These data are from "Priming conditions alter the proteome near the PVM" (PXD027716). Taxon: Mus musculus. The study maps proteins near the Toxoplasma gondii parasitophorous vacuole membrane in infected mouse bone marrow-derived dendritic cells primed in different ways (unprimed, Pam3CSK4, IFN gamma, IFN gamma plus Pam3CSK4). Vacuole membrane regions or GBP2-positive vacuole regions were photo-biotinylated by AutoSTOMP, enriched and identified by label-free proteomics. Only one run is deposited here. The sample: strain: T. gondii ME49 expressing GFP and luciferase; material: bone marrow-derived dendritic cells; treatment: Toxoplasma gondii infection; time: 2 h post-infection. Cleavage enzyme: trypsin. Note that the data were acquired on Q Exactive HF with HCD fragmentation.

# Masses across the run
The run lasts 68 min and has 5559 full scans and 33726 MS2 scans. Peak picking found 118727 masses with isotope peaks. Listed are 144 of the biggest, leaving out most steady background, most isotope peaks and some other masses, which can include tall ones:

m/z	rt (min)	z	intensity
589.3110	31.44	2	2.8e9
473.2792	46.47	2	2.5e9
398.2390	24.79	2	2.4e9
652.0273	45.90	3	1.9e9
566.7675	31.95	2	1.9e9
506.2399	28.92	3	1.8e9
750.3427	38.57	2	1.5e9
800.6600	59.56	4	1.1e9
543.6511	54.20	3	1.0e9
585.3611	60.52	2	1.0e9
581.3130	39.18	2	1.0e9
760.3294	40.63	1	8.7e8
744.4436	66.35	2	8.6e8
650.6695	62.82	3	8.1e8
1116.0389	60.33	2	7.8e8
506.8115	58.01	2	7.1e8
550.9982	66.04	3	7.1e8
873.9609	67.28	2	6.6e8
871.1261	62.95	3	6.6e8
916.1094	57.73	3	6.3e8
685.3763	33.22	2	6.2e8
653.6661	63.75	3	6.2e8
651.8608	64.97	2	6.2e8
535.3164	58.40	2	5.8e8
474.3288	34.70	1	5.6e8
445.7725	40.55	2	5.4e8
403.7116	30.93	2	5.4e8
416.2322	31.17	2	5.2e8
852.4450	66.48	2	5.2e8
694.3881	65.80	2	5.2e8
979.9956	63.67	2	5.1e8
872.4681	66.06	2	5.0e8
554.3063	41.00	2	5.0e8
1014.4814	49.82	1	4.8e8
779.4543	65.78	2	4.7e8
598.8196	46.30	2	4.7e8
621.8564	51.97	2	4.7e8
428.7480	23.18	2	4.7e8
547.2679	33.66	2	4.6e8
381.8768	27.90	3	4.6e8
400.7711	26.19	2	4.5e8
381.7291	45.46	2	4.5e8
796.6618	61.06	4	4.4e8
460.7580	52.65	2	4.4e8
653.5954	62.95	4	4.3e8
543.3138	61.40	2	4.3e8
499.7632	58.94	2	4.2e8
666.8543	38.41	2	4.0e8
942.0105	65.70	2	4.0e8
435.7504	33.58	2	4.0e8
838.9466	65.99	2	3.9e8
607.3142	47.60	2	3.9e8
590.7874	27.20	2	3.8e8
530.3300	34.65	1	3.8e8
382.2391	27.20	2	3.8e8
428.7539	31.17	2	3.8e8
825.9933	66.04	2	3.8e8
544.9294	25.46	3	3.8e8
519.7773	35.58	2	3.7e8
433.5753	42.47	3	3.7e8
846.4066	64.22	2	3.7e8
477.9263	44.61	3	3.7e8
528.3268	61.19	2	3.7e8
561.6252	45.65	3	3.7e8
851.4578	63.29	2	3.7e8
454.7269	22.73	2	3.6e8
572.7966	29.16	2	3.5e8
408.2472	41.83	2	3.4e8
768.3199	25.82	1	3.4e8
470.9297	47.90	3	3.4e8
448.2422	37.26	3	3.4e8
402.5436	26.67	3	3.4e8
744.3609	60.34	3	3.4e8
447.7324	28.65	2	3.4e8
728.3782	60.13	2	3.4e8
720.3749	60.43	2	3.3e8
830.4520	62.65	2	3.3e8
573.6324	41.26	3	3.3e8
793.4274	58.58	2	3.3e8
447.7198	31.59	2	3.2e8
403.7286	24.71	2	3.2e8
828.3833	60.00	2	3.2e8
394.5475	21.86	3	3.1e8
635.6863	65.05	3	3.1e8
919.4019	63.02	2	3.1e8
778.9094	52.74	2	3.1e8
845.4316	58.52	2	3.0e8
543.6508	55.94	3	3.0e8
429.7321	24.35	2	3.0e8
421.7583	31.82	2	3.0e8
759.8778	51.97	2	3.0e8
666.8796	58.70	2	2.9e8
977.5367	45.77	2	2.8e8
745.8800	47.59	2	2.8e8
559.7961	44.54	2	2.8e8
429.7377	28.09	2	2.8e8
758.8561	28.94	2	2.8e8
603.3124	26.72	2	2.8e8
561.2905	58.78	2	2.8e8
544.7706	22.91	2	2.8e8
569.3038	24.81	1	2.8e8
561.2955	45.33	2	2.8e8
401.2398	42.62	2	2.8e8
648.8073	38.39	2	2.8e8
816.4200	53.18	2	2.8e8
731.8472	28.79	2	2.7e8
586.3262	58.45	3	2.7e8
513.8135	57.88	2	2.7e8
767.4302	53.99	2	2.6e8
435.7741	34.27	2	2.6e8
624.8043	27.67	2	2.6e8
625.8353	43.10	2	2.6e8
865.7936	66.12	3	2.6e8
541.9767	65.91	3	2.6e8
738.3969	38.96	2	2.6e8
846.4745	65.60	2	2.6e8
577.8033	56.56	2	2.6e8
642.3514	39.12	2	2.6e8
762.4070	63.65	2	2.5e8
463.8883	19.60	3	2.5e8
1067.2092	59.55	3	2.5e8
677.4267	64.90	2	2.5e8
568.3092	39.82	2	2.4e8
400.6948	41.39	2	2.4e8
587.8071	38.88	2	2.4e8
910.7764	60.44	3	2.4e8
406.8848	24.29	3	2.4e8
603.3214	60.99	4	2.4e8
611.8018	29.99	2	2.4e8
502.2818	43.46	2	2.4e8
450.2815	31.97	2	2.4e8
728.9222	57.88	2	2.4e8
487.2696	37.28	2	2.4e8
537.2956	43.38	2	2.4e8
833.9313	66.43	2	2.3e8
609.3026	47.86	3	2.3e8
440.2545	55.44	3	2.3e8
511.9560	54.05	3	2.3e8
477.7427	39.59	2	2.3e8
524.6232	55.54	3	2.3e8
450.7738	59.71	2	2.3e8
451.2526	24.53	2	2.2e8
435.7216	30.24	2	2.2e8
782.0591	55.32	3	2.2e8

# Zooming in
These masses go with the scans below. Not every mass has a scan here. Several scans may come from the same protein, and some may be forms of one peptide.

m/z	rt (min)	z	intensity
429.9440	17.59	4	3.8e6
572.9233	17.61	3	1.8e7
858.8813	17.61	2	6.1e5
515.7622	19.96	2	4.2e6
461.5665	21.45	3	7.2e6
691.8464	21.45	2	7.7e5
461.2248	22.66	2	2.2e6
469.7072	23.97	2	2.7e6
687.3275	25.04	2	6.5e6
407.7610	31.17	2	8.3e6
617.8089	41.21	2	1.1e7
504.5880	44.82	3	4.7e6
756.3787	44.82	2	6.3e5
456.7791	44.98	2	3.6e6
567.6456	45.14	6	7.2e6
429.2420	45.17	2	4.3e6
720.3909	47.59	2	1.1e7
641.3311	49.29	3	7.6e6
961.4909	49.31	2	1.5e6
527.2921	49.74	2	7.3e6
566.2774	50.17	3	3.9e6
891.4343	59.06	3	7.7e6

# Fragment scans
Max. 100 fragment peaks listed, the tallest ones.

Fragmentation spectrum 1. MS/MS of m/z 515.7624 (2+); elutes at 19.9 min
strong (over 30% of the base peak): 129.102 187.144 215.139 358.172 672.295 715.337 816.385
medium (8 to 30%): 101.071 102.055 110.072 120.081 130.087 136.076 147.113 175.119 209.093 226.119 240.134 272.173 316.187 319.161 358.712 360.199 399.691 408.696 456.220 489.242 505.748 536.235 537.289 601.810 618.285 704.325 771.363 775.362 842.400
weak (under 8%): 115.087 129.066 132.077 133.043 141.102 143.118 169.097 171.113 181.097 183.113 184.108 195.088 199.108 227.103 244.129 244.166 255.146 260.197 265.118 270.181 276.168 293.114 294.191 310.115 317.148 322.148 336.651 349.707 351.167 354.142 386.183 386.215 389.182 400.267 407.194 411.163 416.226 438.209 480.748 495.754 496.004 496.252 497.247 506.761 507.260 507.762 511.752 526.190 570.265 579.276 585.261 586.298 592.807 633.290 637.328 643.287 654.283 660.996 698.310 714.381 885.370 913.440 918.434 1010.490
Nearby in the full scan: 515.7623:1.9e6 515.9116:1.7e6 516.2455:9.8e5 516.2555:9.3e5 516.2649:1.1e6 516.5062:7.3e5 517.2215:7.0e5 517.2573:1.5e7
Candidate sequences: {"TLTPEEGQR": "99%"}
Assignments:
175.12	y1
360.20	y3
489.24	y4
618.29	y5
715.34	y6
358.17	y6^2+
816.39	y7
408.70	y7^2+
215.14	b2
316.19	b3
698.31	y6-NH3
399.69	y7-H2O^2+
187.14	a2
506.76	precursor-H2O^2+
171.11	int. TP-CO
181.10	int. TP-H2O
199.11	int. TP
209.09	int. PE-H2O
227.10	int. PE
101.07	immonium Q
102.06	immonium E
507.26	precursor-H2O^2+ isotope
507.76	precursor-H2O^2+ 2nd isotope
Probable co-eluting peptide: DKYEPAAVSEHGDK/3 at m/z 515.91, with y1 147.11, b2 244.13, y3 319.16, b3 407.19, y4 456.22, b4 536.24, y5 585.26, b5 633.29, y6 672.30, b6 704.33, y7 771.36, b7 775.36, y8 842.40, y9 913.44, y10 1010.49

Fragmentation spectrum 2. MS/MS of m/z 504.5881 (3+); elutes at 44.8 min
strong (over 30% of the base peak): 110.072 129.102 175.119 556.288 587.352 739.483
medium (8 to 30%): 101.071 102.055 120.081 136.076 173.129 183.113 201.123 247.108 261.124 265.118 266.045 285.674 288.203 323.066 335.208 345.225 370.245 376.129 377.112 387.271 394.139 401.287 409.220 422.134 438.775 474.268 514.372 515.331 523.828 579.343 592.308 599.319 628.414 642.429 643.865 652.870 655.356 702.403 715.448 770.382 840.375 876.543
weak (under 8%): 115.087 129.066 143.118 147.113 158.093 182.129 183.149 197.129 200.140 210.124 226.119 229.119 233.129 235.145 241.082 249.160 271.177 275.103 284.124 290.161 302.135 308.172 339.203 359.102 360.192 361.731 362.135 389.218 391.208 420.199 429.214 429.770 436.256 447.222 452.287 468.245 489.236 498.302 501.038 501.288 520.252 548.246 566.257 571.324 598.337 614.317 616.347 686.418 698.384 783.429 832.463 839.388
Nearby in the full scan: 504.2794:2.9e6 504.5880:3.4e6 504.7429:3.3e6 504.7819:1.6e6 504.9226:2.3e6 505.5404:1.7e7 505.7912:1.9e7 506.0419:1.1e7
Candidate sequences: {"QLKDEQDVFSFR": "99%"}
Assignments:
175.12	y1
409.22	y3
556.29	y4
655.36	y5
770.38	y6
370.25	b3
614.32	b5
158.09	y1-NH3
391.21	y3-H2O
468.25	b4-NH3
839.39	b7-H2O
840.38	b7-NH3
420.20	b7-H2O^2+
101.07	a1
102.06	immonium E
120.08	immonium F
Probable co-eluting peptide: QVKPYVEEGLHPQIIIR/4 at m/z 505.54, with y2 288.20, y3 401.29, y4 514.37, b5 616.35, y5 642.43, y6 739.48, y7 876.54

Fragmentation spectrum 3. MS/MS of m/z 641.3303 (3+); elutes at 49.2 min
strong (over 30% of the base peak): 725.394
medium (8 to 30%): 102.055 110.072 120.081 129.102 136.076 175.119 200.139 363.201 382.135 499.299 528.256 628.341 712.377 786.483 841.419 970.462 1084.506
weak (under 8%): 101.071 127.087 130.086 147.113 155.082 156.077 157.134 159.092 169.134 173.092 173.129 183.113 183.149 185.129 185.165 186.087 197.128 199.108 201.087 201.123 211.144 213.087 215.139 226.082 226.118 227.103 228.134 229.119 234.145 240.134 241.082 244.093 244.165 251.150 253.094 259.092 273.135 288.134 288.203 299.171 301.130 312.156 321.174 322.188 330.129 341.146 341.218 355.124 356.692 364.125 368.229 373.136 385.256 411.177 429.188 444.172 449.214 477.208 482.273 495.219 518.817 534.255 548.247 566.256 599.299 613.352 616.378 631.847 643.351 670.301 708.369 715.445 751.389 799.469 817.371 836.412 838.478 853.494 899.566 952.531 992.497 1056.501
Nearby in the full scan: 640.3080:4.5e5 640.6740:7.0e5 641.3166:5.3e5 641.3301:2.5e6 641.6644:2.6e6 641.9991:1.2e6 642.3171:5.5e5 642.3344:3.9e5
Candidate sequences: {"HYQVLAEENIPENPLR": "99%"}
Assignments:
175.12	y1
288.20	y2
385.26	y3
499.30	y4
628.34	y5
725.39	y6
363.20	y6^2+
838.48	y7
301.13	b2
429.19	b3
528.26	b4
321.17	b5^2+
712.38	b6
356.69	b6^2+
841.42	b7
970.46	b8
1084.51	b9
599.30	b10^2+
368.23	y3-NH3
482.27	y4-NH3
708.37	y6-NH3
411.18	b3-H2O
273.14	a2
157.13	int. LA-CO
173.09	int. AE-CO
183.15	int. IP-CO
185.13	int. LA
199.11	int. PE-CO
200.14	int. QV-CO
201.09	int. AE
211.14	int. IP
226.08	int. EN-H2O
227.10	int. PE
228.13	int. QV
241.08	int. EE-H2O
244.09	int. EN
259.09	int. EE
330.13	int. AEE
341.15	int. PEN
341.22	int. QVL
355.12	int. EEN-H2O
373.14	int. EEN
444.17	int. AEEN
101.07	immonium Q
102.06	immonium E
110.07	immonium H
136.08	immonium Y

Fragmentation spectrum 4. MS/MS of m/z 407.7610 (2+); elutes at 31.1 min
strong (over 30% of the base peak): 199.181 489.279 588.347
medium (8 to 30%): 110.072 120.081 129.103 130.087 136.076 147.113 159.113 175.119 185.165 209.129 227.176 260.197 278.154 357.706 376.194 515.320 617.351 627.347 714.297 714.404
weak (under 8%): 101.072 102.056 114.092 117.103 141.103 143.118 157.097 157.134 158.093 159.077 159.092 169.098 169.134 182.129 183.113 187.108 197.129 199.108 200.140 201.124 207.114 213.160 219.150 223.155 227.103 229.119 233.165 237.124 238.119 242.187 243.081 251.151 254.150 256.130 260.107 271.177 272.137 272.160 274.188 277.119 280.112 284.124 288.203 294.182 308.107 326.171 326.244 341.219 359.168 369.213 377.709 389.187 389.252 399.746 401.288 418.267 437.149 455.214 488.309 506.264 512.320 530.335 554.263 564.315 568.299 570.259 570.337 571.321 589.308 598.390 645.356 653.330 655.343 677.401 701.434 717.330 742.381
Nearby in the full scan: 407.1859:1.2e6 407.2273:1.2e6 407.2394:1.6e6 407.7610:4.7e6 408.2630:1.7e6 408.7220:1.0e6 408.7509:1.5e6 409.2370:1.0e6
Candidate sequences: {"LIVISNR": "99%"}
Assignments:
175.12	y1
376.19	y3
489.28	y4
588.35	y5
701.43	y6
227.18	b2
326.24	b3
158.09	y1-NH3
272.14	y2-NH3
359.17	y3-NH3
570.34	y5-H2O
571.32	y5-NH3
199.18	a2

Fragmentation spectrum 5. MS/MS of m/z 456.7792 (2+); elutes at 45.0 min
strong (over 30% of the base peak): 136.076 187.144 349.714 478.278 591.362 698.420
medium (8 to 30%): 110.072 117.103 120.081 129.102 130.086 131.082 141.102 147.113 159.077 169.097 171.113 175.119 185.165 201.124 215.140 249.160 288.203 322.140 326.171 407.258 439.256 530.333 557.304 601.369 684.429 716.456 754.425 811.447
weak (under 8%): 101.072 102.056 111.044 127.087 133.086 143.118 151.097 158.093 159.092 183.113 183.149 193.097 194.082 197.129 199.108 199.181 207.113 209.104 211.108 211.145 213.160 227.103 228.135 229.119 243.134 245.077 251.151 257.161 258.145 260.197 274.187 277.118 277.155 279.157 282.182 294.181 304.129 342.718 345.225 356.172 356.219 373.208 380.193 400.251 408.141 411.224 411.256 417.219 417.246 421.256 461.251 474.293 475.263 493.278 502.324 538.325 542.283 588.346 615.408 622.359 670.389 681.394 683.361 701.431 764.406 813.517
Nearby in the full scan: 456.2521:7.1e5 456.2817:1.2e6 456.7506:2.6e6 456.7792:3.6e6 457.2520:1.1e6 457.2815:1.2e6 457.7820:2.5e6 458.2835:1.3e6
Candidate sequences: {"TLPAIELR": "99%"}
Assignments:
175.12	y1
288.20	y2
417.25	y3
530.33	y4
601.37	y5
698.42	y6
349.71	y6^2+
215.14	b2
158.09	y1-NH3
681.39	y6-NH3
197.13	b2-H2O
294.18	b3-H2O
187.14	a2
282.18	int. LPA
356.22	int. IEL
411.22	int. PAIE
102.06	immonium E

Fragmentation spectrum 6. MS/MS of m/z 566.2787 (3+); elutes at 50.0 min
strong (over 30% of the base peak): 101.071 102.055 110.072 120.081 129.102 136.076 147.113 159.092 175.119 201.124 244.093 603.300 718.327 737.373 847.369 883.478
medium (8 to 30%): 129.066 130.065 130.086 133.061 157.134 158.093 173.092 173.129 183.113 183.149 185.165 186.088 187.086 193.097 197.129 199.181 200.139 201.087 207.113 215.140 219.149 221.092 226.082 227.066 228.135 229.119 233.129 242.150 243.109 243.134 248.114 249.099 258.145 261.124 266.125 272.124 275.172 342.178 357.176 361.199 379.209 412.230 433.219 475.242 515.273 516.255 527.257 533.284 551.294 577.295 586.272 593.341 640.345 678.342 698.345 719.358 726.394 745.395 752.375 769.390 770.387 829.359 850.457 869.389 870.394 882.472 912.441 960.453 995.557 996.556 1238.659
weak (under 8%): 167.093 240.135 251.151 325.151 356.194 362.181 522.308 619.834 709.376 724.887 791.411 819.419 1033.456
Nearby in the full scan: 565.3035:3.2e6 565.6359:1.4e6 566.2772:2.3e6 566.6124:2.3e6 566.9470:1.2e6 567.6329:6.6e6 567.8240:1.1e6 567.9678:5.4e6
Candidate sequences: {"QHLATWIEDQNWR": "99%"}
Assignments:
175.12	y1
361.20	y2
475.24	y3
603.30	y4
718.33	y5
847.37	y6
960.45	y7
266.13	b2
379.21	b3
551.29	b5
737.37	b6
850.46	b7
158.09	y1-NH3
586.27	y4-NH3
829.36	y6-H2O
248.11	b2-H2O
249.10	b2-NH3
362.18	b3-NH3
433.22	b4-NH3
533.28	b5-H2O
719.36	b6-H2O
101.07	a1
709.38	a6
102.06	immonium E
110.07	immonium H
159.09	immonium W

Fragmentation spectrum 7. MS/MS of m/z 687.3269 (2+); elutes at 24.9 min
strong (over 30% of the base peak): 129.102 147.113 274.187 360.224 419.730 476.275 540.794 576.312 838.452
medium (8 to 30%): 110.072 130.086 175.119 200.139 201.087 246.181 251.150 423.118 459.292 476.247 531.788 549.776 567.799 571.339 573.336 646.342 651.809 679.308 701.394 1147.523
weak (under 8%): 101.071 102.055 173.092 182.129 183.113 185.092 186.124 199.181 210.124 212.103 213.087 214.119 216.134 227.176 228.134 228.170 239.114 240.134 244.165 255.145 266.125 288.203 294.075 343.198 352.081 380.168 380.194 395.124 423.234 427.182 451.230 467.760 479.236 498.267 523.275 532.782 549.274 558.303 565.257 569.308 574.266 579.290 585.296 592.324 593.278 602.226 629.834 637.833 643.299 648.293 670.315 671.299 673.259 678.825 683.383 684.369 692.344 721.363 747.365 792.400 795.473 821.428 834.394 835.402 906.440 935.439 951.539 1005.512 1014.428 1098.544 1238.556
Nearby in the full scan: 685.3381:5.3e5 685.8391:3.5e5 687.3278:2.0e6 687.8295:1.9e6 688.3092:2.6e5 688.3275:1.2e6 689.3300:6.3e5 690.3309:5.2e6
Candidate sequences: {"AC(triox)AELHQNVNVK": "90%"}
Assignments:
147.11	y1
246.18	y2
360.22	y3
459.29	y4
573.34	y5
701.39	y6
838.45	y7
419.73	y7^2+
951.54	y8
476.28	y8^2+
540.79	y9^2+
576.31	y10^2+
651.81	y11^2+
294.08	b3
423.12	b4
673.26	b6
1014.43	b9
129.10	y1-H2O
130.09	y1-NH3
228.17	y2-H2O
343.20	y3-NH3
684.37	y6-NH3
821.43	y7-NH3
467.76	y8-NH3^2+
531.79	y9-H2O^2+
567.80	y10-NH3^2+
643.30	y11-NH3^2+
395.12	a4
173.09	int. AE-CO
186.12	int. NV-CO
201.09	int. AE
214.12	int. NV
251.15	int. LH
266.13	int. HQ
352.08	int. C(triox)AE
380.17	int. HQN
380.19	int. ELH
451.23	int. AELH
479.24	int. HQNV
101.07	immonium Q
102.06	immonium E
110.07	immonium H

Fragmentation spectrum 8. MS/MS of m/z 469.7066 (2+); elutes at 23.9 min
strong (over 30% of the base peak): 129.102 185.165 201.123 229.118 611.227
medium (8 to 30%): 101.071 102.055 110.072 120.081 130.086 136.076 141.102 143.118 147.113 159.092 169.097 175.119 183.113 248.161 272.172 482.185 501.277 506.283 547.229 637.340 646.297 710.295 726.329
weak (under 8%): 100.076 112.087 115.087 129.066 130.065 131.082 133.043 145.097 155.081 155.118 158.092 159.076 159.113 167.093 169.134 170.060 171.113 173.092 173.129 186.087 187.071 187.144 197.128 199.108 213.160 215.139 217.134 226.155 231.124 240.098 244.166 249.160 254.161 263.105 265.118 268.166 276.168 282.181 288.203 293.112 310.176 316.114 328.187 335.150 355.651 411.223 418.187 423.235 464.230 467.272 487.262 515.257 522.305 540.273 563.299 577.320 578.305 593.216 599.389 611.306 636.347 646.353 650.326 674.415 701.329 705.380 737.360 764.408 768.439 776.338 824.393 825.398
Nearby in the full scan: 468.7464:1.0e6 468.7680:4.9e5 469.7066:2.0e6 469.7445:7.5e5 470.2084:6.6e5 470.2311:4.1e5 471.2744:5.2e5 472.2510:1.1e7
Candidate sequences: {"DLVEM(ox)C(cam)R": "99%"}
Assignments:
175.12	y1
335.15	y2
482.19	y3
611.23	y4
710.30	y5
355.65	y5^2+
229.12	b2
328.19	b3
158.09	y1-NH3
418.19	y3-CH4SO
547.23	y4-CH4SO
593.22	y4-H2O
646.30	y5-CH4SO
310.18	b3-H2O
201.12	a2
102.06	immonium E
112.09	immonium R-NH3
133.04	immonium C(cam)
Probable co-eluting peptide: TRQEWESAGQQAPHPR/4 at m/z 470.23, with y2 272.17, y4 506.28, b4 515.26, y5 577.32, y6 705.38

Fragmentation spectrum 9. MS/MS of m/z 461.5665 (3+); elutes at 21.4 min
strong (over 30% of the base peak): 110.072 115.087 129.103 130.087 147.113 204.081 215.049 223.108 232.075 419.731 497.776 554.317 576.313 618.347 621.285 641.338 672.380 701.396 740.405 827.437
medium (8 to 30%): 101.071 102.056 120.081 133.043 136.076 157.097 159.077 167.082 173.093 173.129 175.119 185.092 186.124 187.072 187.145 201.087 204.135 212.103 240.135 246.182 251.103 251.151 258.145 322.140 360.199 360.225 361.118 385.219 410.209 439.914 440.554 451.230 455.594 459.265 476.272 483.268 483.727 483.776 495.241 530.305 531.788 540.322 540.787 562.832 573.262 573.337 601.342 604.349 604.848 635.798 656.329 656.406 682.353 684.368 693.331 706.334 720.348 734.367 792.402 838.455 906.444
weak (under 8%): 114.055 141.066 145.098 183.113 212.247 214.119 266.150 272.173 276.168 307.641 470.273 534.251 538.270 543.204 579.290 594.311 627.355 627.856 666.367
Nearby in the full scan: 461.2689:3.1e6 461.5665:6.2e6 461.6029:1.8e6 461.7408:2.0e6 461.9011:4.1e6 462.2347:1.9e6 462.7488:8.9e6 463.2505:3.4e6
Against scan 7, the neutral mass is about 9.04 Da heavier. Recurring here: that scan's y2, y3, y5, y6, y7, y7^2+, y8^2+ and y10^2+. Moved by the same mass, divided by the ion's charge: that scan's y11^2+ to 656.33.
Candidate sequences: {"AC(cam)AELHQNVNVK": "99%"}
Assignments:
147.11	y1
246.18	y2
360.23	y3
573.34	y5
701.40	y6
838.46	y7
419.73	y7^2+
476.27	y8^2+
576.31	y10^2+
656.33	y11^2+
232.08	b2
129.10	y1-H2O
130.09	y1-NH3
684.37	y6-NH3
531.79	y9-H2O^2+
204.08	a2
361.12	int. C(cam)AE
451.23	int. AELH
101.07	immonium Q
102.06	immonium E
110.07	immonium H
133.04	immonium C(cam)

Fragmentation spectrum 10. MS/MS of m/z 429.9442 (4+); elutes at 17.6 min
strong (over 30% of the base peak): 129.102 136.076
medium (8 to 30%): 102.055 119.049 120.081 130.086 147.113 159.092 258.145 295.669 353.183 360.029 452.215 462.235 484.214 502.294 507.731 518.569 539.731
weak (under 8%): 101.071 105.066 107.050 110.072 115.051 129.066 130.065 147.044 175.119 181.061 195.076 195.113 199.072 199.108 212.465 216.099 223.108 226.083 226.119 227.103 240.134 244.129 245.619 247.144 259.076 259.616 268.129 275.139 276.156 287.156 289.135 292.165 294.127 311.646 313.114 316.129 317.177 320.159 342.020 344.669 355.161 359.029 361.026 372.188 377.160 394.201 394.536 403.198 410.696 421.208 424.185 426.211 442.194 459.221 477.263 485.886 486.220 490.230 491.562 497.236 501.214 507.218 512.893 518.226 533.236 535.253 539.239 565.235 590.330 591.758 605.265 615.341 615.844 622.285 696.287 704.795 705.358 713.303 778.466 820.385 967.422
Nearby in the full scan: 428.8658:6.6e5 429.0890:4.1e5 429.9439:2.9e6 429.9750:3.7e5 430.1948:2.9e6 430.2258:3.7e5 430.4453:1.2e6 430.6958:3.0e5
Candidate sequences: {"YKENSQM(ox)DDKWEK": "99%"}
Assignments:
147.11	y1
276.16	y2
462.24	y3
590.33	y4
295.67	y4^2+
705.36	y5
353.18	y5^2+
820.39	y6
410.70	y6^2+
967.42	y7
484.21	y7^2+
591.76	y9^2+
713.30	y11^2+
518.57	y12^3+
292.17	b2
421.21	b3
535.25	b4
268.13	b4^2+
622.29	b5
311.65	b5^2+
129.10	y1-H2O
130.09	y1-NH3
258.15	y2-H2O
223.11	y3-NH3^2+
287.16	y4-NH3^2+
344.67	y5-NH3^2+
452.22	y7-CH4SO^2+
539.24	y8-H2O^2+
539.73	y8-NH3^2+
704.80	y11-NH3^2+
275.14	b2-NH3
403.20	b3-H2O
518.23	b4-NH3
259.62	b4-NH3^2+
216.10	int. SQ
244.13	int. DK
316.13	int. WE
372.19	int. KEN
459.22	int. KENS
101.07	immonium Q
102.06	immonium E
136.08	immonium Y
159.09	immonium W

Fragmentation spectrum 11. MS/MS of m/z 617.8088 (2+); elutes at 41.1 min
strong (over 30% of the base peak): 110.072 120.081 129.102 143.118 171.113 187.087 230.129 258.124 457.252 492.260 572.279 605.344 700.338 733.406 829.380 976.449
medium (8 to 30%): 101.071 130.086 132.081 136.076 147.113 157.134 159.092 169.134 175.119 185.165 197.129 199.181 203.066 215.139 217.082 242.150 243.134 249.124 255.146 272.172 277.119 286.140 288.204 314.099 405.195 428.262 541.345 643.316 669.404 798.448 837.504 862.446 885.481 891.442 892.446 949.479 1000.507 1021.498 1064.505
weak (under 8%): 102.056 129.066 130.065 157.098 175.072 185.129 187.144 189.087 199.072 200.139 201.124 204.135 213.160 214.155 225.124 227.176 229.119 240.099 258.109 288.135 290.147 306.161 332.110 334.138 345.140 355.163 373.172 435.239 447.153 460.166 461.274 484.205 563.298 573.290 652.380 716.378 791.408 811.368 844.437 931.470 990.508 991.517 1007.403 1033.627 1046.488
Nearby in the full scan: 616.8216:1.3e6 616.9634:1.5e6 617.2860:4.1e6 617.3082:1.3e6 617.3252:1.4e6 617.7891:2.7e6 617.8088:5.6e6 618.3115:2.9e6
Candidate sequences: {"GLDSEQLGM(ox)LR": "99%"}
Assignments:
175.12	y1
288.20	y2
435.24	y3
492.26	y4
605.34	y5
733.41	y6
862.45	y7
949.48	y8
1064.51	y9
171.11	b2
286.14	b3
373.17	b4
428.26	y4-CH4SO
541.35	y5-CH4SO
669.40	y6-CH4SO
716.38	y6-NH3
798.45	y7-CH4SO
844.44	y7-H2O
885.48	y8-CH4SO
931.47	y8-H2O
1000.51	y9-CH4SO
1046.49	y9-H2O
355.16	b4-H2O
484.21	b5-H2O
143.12	a2
314.10	int. DSE-H2O
332.11	int. DSE
345.14	int. SEQ
460.17	int. DSEQ
101.07	immonium Q
102.06	immonium E

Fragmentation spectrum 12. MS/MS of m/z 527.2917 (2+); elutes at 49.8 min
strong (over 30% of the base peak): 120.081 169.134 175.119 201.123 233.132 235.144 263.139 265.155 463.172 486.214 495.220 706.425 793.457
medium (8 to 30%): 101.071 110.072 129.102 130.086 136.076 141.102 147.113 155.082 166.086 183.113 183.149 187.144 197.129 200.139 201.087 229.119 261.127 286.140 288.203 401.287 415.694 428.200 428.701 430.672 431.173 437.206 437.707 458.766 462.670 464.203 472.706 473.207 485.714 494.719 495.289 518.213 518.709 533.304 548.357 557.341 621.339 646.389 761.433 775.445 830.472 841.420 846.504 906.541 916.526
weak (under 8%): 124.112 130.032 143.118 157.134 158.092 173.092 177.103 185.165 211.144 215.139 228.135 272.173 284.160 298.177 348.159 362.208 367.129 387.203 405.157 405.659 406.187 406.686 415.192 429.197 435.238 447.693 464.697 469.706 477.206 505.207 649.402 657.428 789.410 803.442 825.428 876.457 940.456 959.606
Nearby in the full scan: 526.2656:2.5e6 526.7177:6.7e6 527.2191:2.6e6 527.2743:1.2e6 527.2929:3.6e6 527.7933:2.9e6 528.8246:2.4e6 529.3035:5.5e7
Candidate sequences: {"M(ox)LSGTFLLR": "99%"}
Assignments:
175.12	y1
288.20	y2
401.29	y3
548.36	y4
649.40	y5
706.43	y6
793.46	y7
906.54	y8
261.13	b2
348.16	b3
158.09	y1-NH3
775.45	y7-H2O
197.13	b2-CH4SO
284.16	b3-CH4SO
233.13	a2
362.21	int. TFL
120.08	immonium F

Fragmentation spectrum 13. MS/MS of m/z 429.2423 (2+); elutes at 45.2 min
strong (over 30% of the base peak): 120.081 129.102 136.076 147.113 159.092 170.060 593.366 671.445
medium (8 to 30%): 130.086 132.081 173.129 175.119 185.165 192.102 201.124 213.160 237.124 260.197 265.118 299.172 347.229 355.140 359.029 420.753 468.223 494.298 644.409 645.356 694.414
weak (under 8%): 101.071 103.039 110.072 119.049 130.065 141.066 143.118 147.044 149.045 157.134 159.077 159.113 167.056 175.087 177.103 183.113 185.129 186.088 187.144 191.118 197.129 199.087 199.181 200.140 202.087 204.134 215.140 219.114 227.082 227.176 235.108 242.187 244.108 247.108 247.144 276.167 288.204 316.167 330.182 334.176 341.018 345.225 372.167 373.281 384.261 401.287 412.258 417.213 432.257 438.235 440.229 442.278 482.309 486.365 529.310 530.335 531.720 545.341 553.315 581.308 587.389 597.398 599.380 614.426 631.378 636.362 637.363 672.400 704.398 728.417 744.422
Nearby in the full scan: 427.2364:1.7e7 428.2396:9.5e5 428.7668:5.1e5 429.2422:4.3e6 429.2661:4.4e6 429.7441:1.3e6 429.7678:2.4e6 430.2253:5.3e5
Candidate sequences: {"YTVFSLK": "99%"}
Assignments:
147.11	y1
260.20	y2
347.23	y3
494.30	y4
593.37	y5
694.41	y6
265.12	b2
129.10	y1-H2O
130.09	y1-NH3
242.19	y2-H2O
247.11	b2-H2O
237.12	a2
316.17	int. VFS-H2O
334.18	int. VFS
120.08	immonium F
136.08	immonium Y
Probable co-eluting peptide: WGQIILK/2 at m/z 429.27, with b2 244.11, b3 372.17, y3 373.28, y4 486.37, y5 614.43, y6 671.45

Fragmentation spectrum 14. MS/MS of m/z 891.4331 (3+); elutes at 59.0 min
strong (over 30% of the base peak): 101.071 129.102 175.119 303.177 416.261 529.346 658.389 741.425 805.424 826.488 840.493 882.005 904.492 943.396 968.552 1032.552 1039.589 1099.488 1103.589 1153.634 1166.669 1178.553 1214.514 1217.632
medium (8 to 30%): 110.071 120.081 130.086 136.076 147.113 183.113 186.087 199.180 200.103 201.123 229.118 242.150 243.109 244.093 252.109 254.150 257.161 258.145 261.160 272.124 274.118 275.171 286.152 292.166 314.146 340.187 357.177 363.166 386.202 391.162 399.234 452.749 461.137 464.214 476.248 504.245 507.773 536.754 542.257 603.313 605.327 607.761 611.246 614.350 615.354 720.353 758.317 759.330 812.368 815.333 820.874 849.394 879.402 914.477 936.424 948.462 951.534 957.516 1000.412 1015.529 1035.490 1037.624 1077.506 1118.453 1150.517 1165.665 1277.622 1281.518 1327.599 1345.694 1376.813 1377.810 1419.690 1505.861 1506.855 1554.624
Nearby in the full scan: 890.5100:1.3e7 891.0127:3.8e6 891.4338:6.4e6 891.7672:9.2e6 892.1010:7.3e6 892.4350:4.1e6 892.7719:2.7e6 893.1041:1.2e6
Candidate sequences: {"YKGDM(ox)FGQGVDLQNAQVM(ox)ELLQR": "99%"}
Assignments:
175.12	y1
303.18	y2
416.26	y3
529.35	y4
658.39	y5
805.42	y6
904.49	y7
452.75	y7^2+
1032.55	y8
1103.59	y9
1217.63	y10
1345.69	y11
292.17	b2
464.21	b4
611.25	b5
758.32	b6
815.33	b7
943.40	b8
1000.41	b9
1099.49	b10
1214.51	b11
607.76	b11^2+
1327.60	b12
820.87	b15^2+
286.15	y2-NH3
399.23	y3-NH3
741.43	y6-CH4SO
840.49	y7-CH4SO
968.55	y8-CH4SO
1015.53	y8-NH3
507.77	y8-H2O^2+
1039.59	y9-CH4SO
1153.63	y10-CH4SO
879.40	b8-CH4SO
936.42	b9-CH4SO
1035.49	b10-CH4SO
1150.52	b11-CH4SO
186.09	int. GQ
200.10	int. AQ
201.12	int. DL-CO
229.12	int. DL
242.15	int. LQ
243.11	int. QN
272.12	int. GVD
314.15	int. QNA
357.18	int. DLQ
101.07	immonium Q
120.08	immonium F
136.08	immonium Y
Probable co-eluting peptide: GADFLVTEVENGGSLGSK/2 at m/z 890.44, with y1 147.11, b3 244.09, b4 391.16, b5 504.25, b6 603.31, y7 605.33

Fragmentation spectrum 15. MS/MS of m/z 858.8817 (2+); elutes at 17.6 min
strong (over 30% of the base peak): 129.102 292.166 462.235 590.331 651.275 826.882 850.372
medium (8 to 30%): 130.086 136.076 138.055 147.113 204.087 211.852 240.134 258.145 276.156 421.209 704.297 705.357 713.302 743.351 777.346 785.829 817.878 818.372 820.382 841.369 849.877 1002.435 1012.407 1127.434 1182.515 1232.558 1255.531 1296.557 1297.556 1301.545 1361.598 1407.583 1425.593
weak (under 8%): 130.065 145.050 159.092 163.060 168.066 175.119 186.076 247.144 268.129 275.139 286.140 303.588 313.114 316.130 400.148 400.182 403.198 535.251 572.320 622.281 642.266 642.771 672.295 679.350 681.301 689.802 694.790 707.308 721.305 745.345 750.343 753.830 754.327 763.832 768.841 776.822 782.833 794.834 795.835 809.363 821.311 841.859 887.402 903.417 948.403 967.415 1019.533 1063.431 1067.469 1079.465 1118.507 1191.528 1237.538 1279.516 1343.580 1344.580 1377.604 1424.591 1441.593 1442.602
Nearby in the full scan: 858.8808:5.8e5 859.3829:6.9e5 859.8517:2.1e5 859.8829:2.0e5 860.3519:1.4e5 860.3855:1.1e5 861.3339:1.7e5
The same neutral mass as scan 10, at another charge and at about the same time. The peaks in common include that scan's y1, y2, y3, y4, y5, y6, y7 and y11^2+.
Candidate sequences: {"YKENSQM(ox)DDKWEK": "99%"}
Assignments:
147.11	y1
276.16	y2
462.24	y3
590.33	y4
705.36	y5
820.38	y6
967.42	y7
1182.52	y9
1296.56	y10
1425.59	y11
713.30	y11^2+
777.35	y12^2+
292.17	b2
421.21	b3
535.25	b4
622.28	b5
750.34	b6
1012.41	b8
1127.43	b9
1255.53	b10
1441.59	b11
721.31	b11^2+
785.83	b12^2+
129.10	y1-H2O
130.09	y1-NH3
258.15	y2-H2O
572.32	y4-H2O
903.42	y7-CH4SO
1118.51	y9-CH4SO
1232.56	y10-CH4SO
1279.52	y10-NH3
1361.60	y11-CH4SO
1407.58	y11-H2O
681.30	y11-CH4SO^2+
704.30	y11-H2O^2+
768.84	y12-NH3^2+
275.14	b2-NH3
403.20	b3-H2O
948.40	b8-CH4SO
1063.43	b9-CH4SO
1191.53	b10-CH4SO
1377.60	b11-CH4SO
1424.59	b11-NH3
776.82	b12-H2O^2+
826.88	precursor-CH4SO^2+
849.88	precursor-H2O^2+
850.37	precursor-NH3^2+
316.13	int. WE
136.08	immonium Y
159.09	immonium W
1297.56	y10 isotope
1442.60	b11 isotope

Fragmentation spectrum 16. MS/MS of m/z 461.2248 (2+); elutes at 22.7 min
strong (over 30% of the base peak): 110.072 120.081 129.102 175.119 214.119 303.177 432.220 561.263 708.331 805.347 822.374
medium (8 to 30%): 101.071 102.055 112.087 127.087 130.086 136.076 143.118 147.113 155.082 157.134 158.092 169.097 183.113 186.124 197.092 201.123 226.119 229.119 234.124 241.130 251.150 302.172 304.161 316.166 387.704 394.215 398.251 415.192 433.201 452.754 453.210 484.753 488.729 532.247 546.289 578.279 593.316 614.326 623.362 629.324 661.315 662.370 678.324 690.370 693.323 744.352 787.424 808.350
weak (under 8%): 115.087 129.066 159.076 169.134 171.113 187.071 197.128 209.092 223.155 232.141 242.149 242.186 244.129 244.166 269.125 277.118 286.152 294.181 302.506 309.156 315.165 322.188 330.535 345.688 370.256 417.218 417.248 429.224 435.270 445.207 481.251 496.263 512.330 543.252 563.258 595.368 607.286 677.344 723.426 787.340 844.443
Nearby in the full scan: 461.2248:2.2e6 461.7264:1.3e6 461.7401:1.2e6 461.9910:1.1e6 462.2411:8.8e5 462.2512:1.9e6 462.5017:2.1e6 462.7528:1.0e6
Candidate sequences: {"VNFEEQR": "99%"}
Assignments:
175.12	y1
303.18	y2
432.22	y3
561.26	y4
708.33	y5
822.37	y6
214.12	b2
158.09	y1-NH3
286.15	y2-NH3
415.19	y3-NH3
543.25	y4-H2O
805.35	y6-NH3
197.09	b2-NH3
186.12	a2
101.07	immonium Q
102.06	immonium E
112.09	immonium R-NH3
120.08	immonium F
Probable co-eluting peptide: LDM(ox)EIER/2 at m/z 461.22, with b2 229.12, y2 304.16, y3 417.25, y4 546.29, y5 693.32, y6 808.35

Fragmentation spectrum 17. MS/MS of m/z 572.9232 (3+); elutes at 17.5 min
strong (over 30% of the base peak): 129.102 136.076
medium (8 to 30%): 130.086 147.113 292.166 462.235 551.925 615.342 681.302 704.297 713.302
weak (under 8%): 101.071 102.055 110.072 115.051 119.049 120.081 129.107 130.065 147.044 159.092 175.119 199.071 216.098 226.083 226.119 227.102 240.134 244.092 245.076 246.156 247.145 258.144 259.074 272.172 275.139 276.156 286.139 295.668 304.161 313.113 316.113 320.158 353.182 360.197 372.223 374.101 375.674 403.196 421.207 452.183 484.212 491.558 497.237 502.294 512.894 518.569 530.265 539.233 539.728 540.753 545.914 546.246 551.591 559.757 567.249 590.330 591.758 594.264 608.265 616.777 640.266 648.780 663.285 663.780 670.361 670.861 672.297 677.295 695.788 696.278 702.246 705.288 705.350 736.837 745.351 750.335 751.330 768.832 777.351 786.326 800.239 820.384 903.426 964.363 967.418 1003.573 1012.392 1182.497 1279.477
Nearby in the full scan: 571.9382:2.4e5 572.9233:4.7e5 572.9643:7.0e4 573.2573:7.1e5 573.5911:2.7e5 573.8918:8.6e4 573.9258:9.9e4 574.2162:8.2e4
The same neutral mass as scan 10, in a different charge state and at about the same time. The peaks in common include that scan's y5, y5^2+, y6, y7, y7^2+, y9^2+, y11^2+ and y12^3+.
Candidate sequences: {"YKENSQM(ox)DDKWEK": "99%"}
Assignments:
147.11	y1
276.16	y2
462.24	y3
590.33	y4
295.67	y4^2+
705.35	y5
353.18	y5^2+
820.38	y6
967.42	y7
484.21	y7^2+
1182.50	y9
591.76	y9^2+
648.78	y10^2+
713.30	y11^2+
777.35	y12^2+
518.57	y12^3+
292.17	b2
421.21	b3
750.34	b6
375.67	b6^2+
129.10	y1-H2O
130.09	y1-NH3
258.14	y2-H2O
903.43	y7-CH4SO
539.23	y8-H2O^2+
539.73	y8-NH3^2+
559.76	y9-CH4SO^2+
616.78	y10-CH4SO^2+
640.27	y10-NH3^2+
681.30	y11-CH4SO^2+
704.30	y11-H2O^2+
745.35	y12-CH4SO^2+
768.83	y12-NH3^2+
275.14	b2-NH3
403.20	b3-H2O
551.59	precursor-CH4SO^3+
567.25	precursor-NH3^3+
216.10	int. SQ
226.08	int. EN-H2O
244.09	int. EN
101.07	immonium Q
102.06	immonium E
136.08	immonium Y
159.09	immonium W
551.93	precursor-CH4SO^3+ isotope

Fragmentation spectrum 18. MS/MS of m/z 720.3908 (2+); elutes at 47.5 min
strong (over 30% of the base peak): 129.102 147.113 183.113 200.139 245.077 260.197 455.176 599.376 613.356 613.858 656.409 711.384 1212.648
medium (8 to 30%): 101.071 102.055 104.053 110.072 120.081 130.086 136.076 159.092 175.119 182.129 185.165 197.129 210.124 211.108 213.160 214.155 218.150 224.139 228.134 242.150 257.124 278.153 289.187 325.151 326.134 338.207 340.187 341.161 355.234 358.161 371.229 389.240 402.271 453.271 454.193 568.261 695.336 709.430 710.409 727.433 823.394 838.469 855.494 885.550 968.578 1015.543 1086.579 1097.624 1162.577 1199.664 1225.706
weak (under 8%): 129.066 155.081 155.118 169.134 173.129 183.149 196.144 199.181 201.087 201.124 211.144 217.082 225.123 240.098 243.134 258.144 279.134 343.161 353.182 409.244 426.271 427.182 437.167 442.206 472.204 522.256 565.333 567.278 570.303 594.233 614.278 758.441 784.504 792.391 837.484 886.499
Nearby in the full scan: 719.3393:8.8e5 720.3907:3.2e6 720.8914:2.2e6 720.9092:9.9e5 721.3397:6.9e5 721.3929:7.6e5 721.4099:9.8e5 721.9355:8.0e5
Candidate sequences: {"QVDELQQPLELK": "99%"}
Assignments:
147.11	y1
260.20	y2
389.24	y3
599.38	y5
727.43	y6
855.49	y7
968.58	y8
1097.62	y9
1212.65	y10
228.13	b2
343.16	b3
472.20	b4
129.10	y1-H2O
130.09	y1-NH3
371.23	y3-H2O
709.43	y6-H2O
710.41	y6-NH3
837.48	y7-H2O
838.47	y7-NH3
210.12	b2-H2O
211.11	b2-NH3
325.15	b3-H2O
326.13	b3-NH3
454.19	b4-H2O
455.18	b4-NH3
567.28	b5-H2O
568.26	b5-NH3
695.34	b6-H2O
823.39	b7-H2O
1162.58	b10-H2O
101.07	a1
200.14	a2
711.38	precursor-H2O^2+
183.15	int. PL-CO
211.14	int. PL
217.08	int. DE-CO
225.12	int. EL-H2O
243.13	int. EL
245.08	int. DE
257.12	int. QQ
340.19	int. PLE
358.16	int. DEL
453.27	int. PLEL
102.06	immonium E
Probable co-eluting peptide: QLLAEQENIIAAK/2 at m/z 720.91, with y2 218.15, b2 242.15, y3 289.19, b3 355.23, y4 402.27, b4 426.27, y7 758.44, y8 886.50, y9 1015.54, y10 1086.58, y11 1199.66

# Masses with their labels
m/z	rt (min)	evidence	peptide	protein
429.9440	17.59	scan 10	YKENSQM(ox)DDKWEK	Vps35
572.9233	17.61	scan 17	YKENSQM(ox)DDKWEK	Vps35
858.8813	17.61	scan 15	YKENSQM(ox)DDKWEK	Vps35
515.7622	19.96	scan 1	TLTPEEGQR	Stat2
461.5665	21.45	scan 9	AC(cam)AELHQNVNVK	Vps35
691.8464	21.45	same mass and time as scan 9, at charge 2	AC(cam)AELHQNVNVK	Vps35
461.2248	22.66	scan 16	VNFEEQR	Stat2
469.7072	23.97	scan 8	DLVEM(ox)C(cam)R	Vps35
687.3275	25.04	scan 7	AC(triox)AELHQNVNVK	Vps35
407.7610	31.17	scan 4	LIVISNR	Stat2
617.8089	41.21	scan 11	GLDSEQLGM(ox)LR	Stat2
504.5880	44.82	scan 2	QLKDEQDVFSFR	Stat2
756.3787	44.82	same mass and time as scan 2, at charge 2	QLKDEQDVFSFR	Stat2
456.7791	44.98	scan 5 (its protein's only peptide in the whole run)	TLPAIELR	Relb (rests on one peptide)
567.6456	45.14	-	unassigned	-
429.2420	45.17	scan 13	YTVFSLK	Stat2
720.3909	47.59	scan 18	QVDELQQPLELK	Stat2
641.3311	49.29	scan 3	HYQVLAEENIPENPLR	Stat2
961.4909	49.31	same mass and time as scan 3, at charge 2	HYQVLAEENIPENPLR	Stat2
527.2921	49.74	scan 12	M(ox)LSGTFLLR	Stat2
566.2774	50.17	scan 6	QHLATWIEDQNWR	Stat2
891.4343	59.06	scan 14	YKGDM(ox)FGQGVDLQNAQVM(ox)ELLQR	Stat2

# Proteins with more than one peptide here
- Scans 1, 2, 3, 4, 6, 11, 12, 13, 14, 16 and 18: 11 peptides of Signal transducer and activator of transcription (Stat2, Q3UDU1). These scans cover residues 33-45, 164-182, 288-310, 384-392, 509-519, 591-599, 645-660, 680-686 and 693-711 of its 931 residues.
- Scans 7, 8, 9, 10, 15 and 17: 3 peptides of Vacuolar protein sorting-associated protein 35 (Vps35, Q9EQH3). These scans cover residues 132-138, 285-296 and 543-555 of its 796 residues.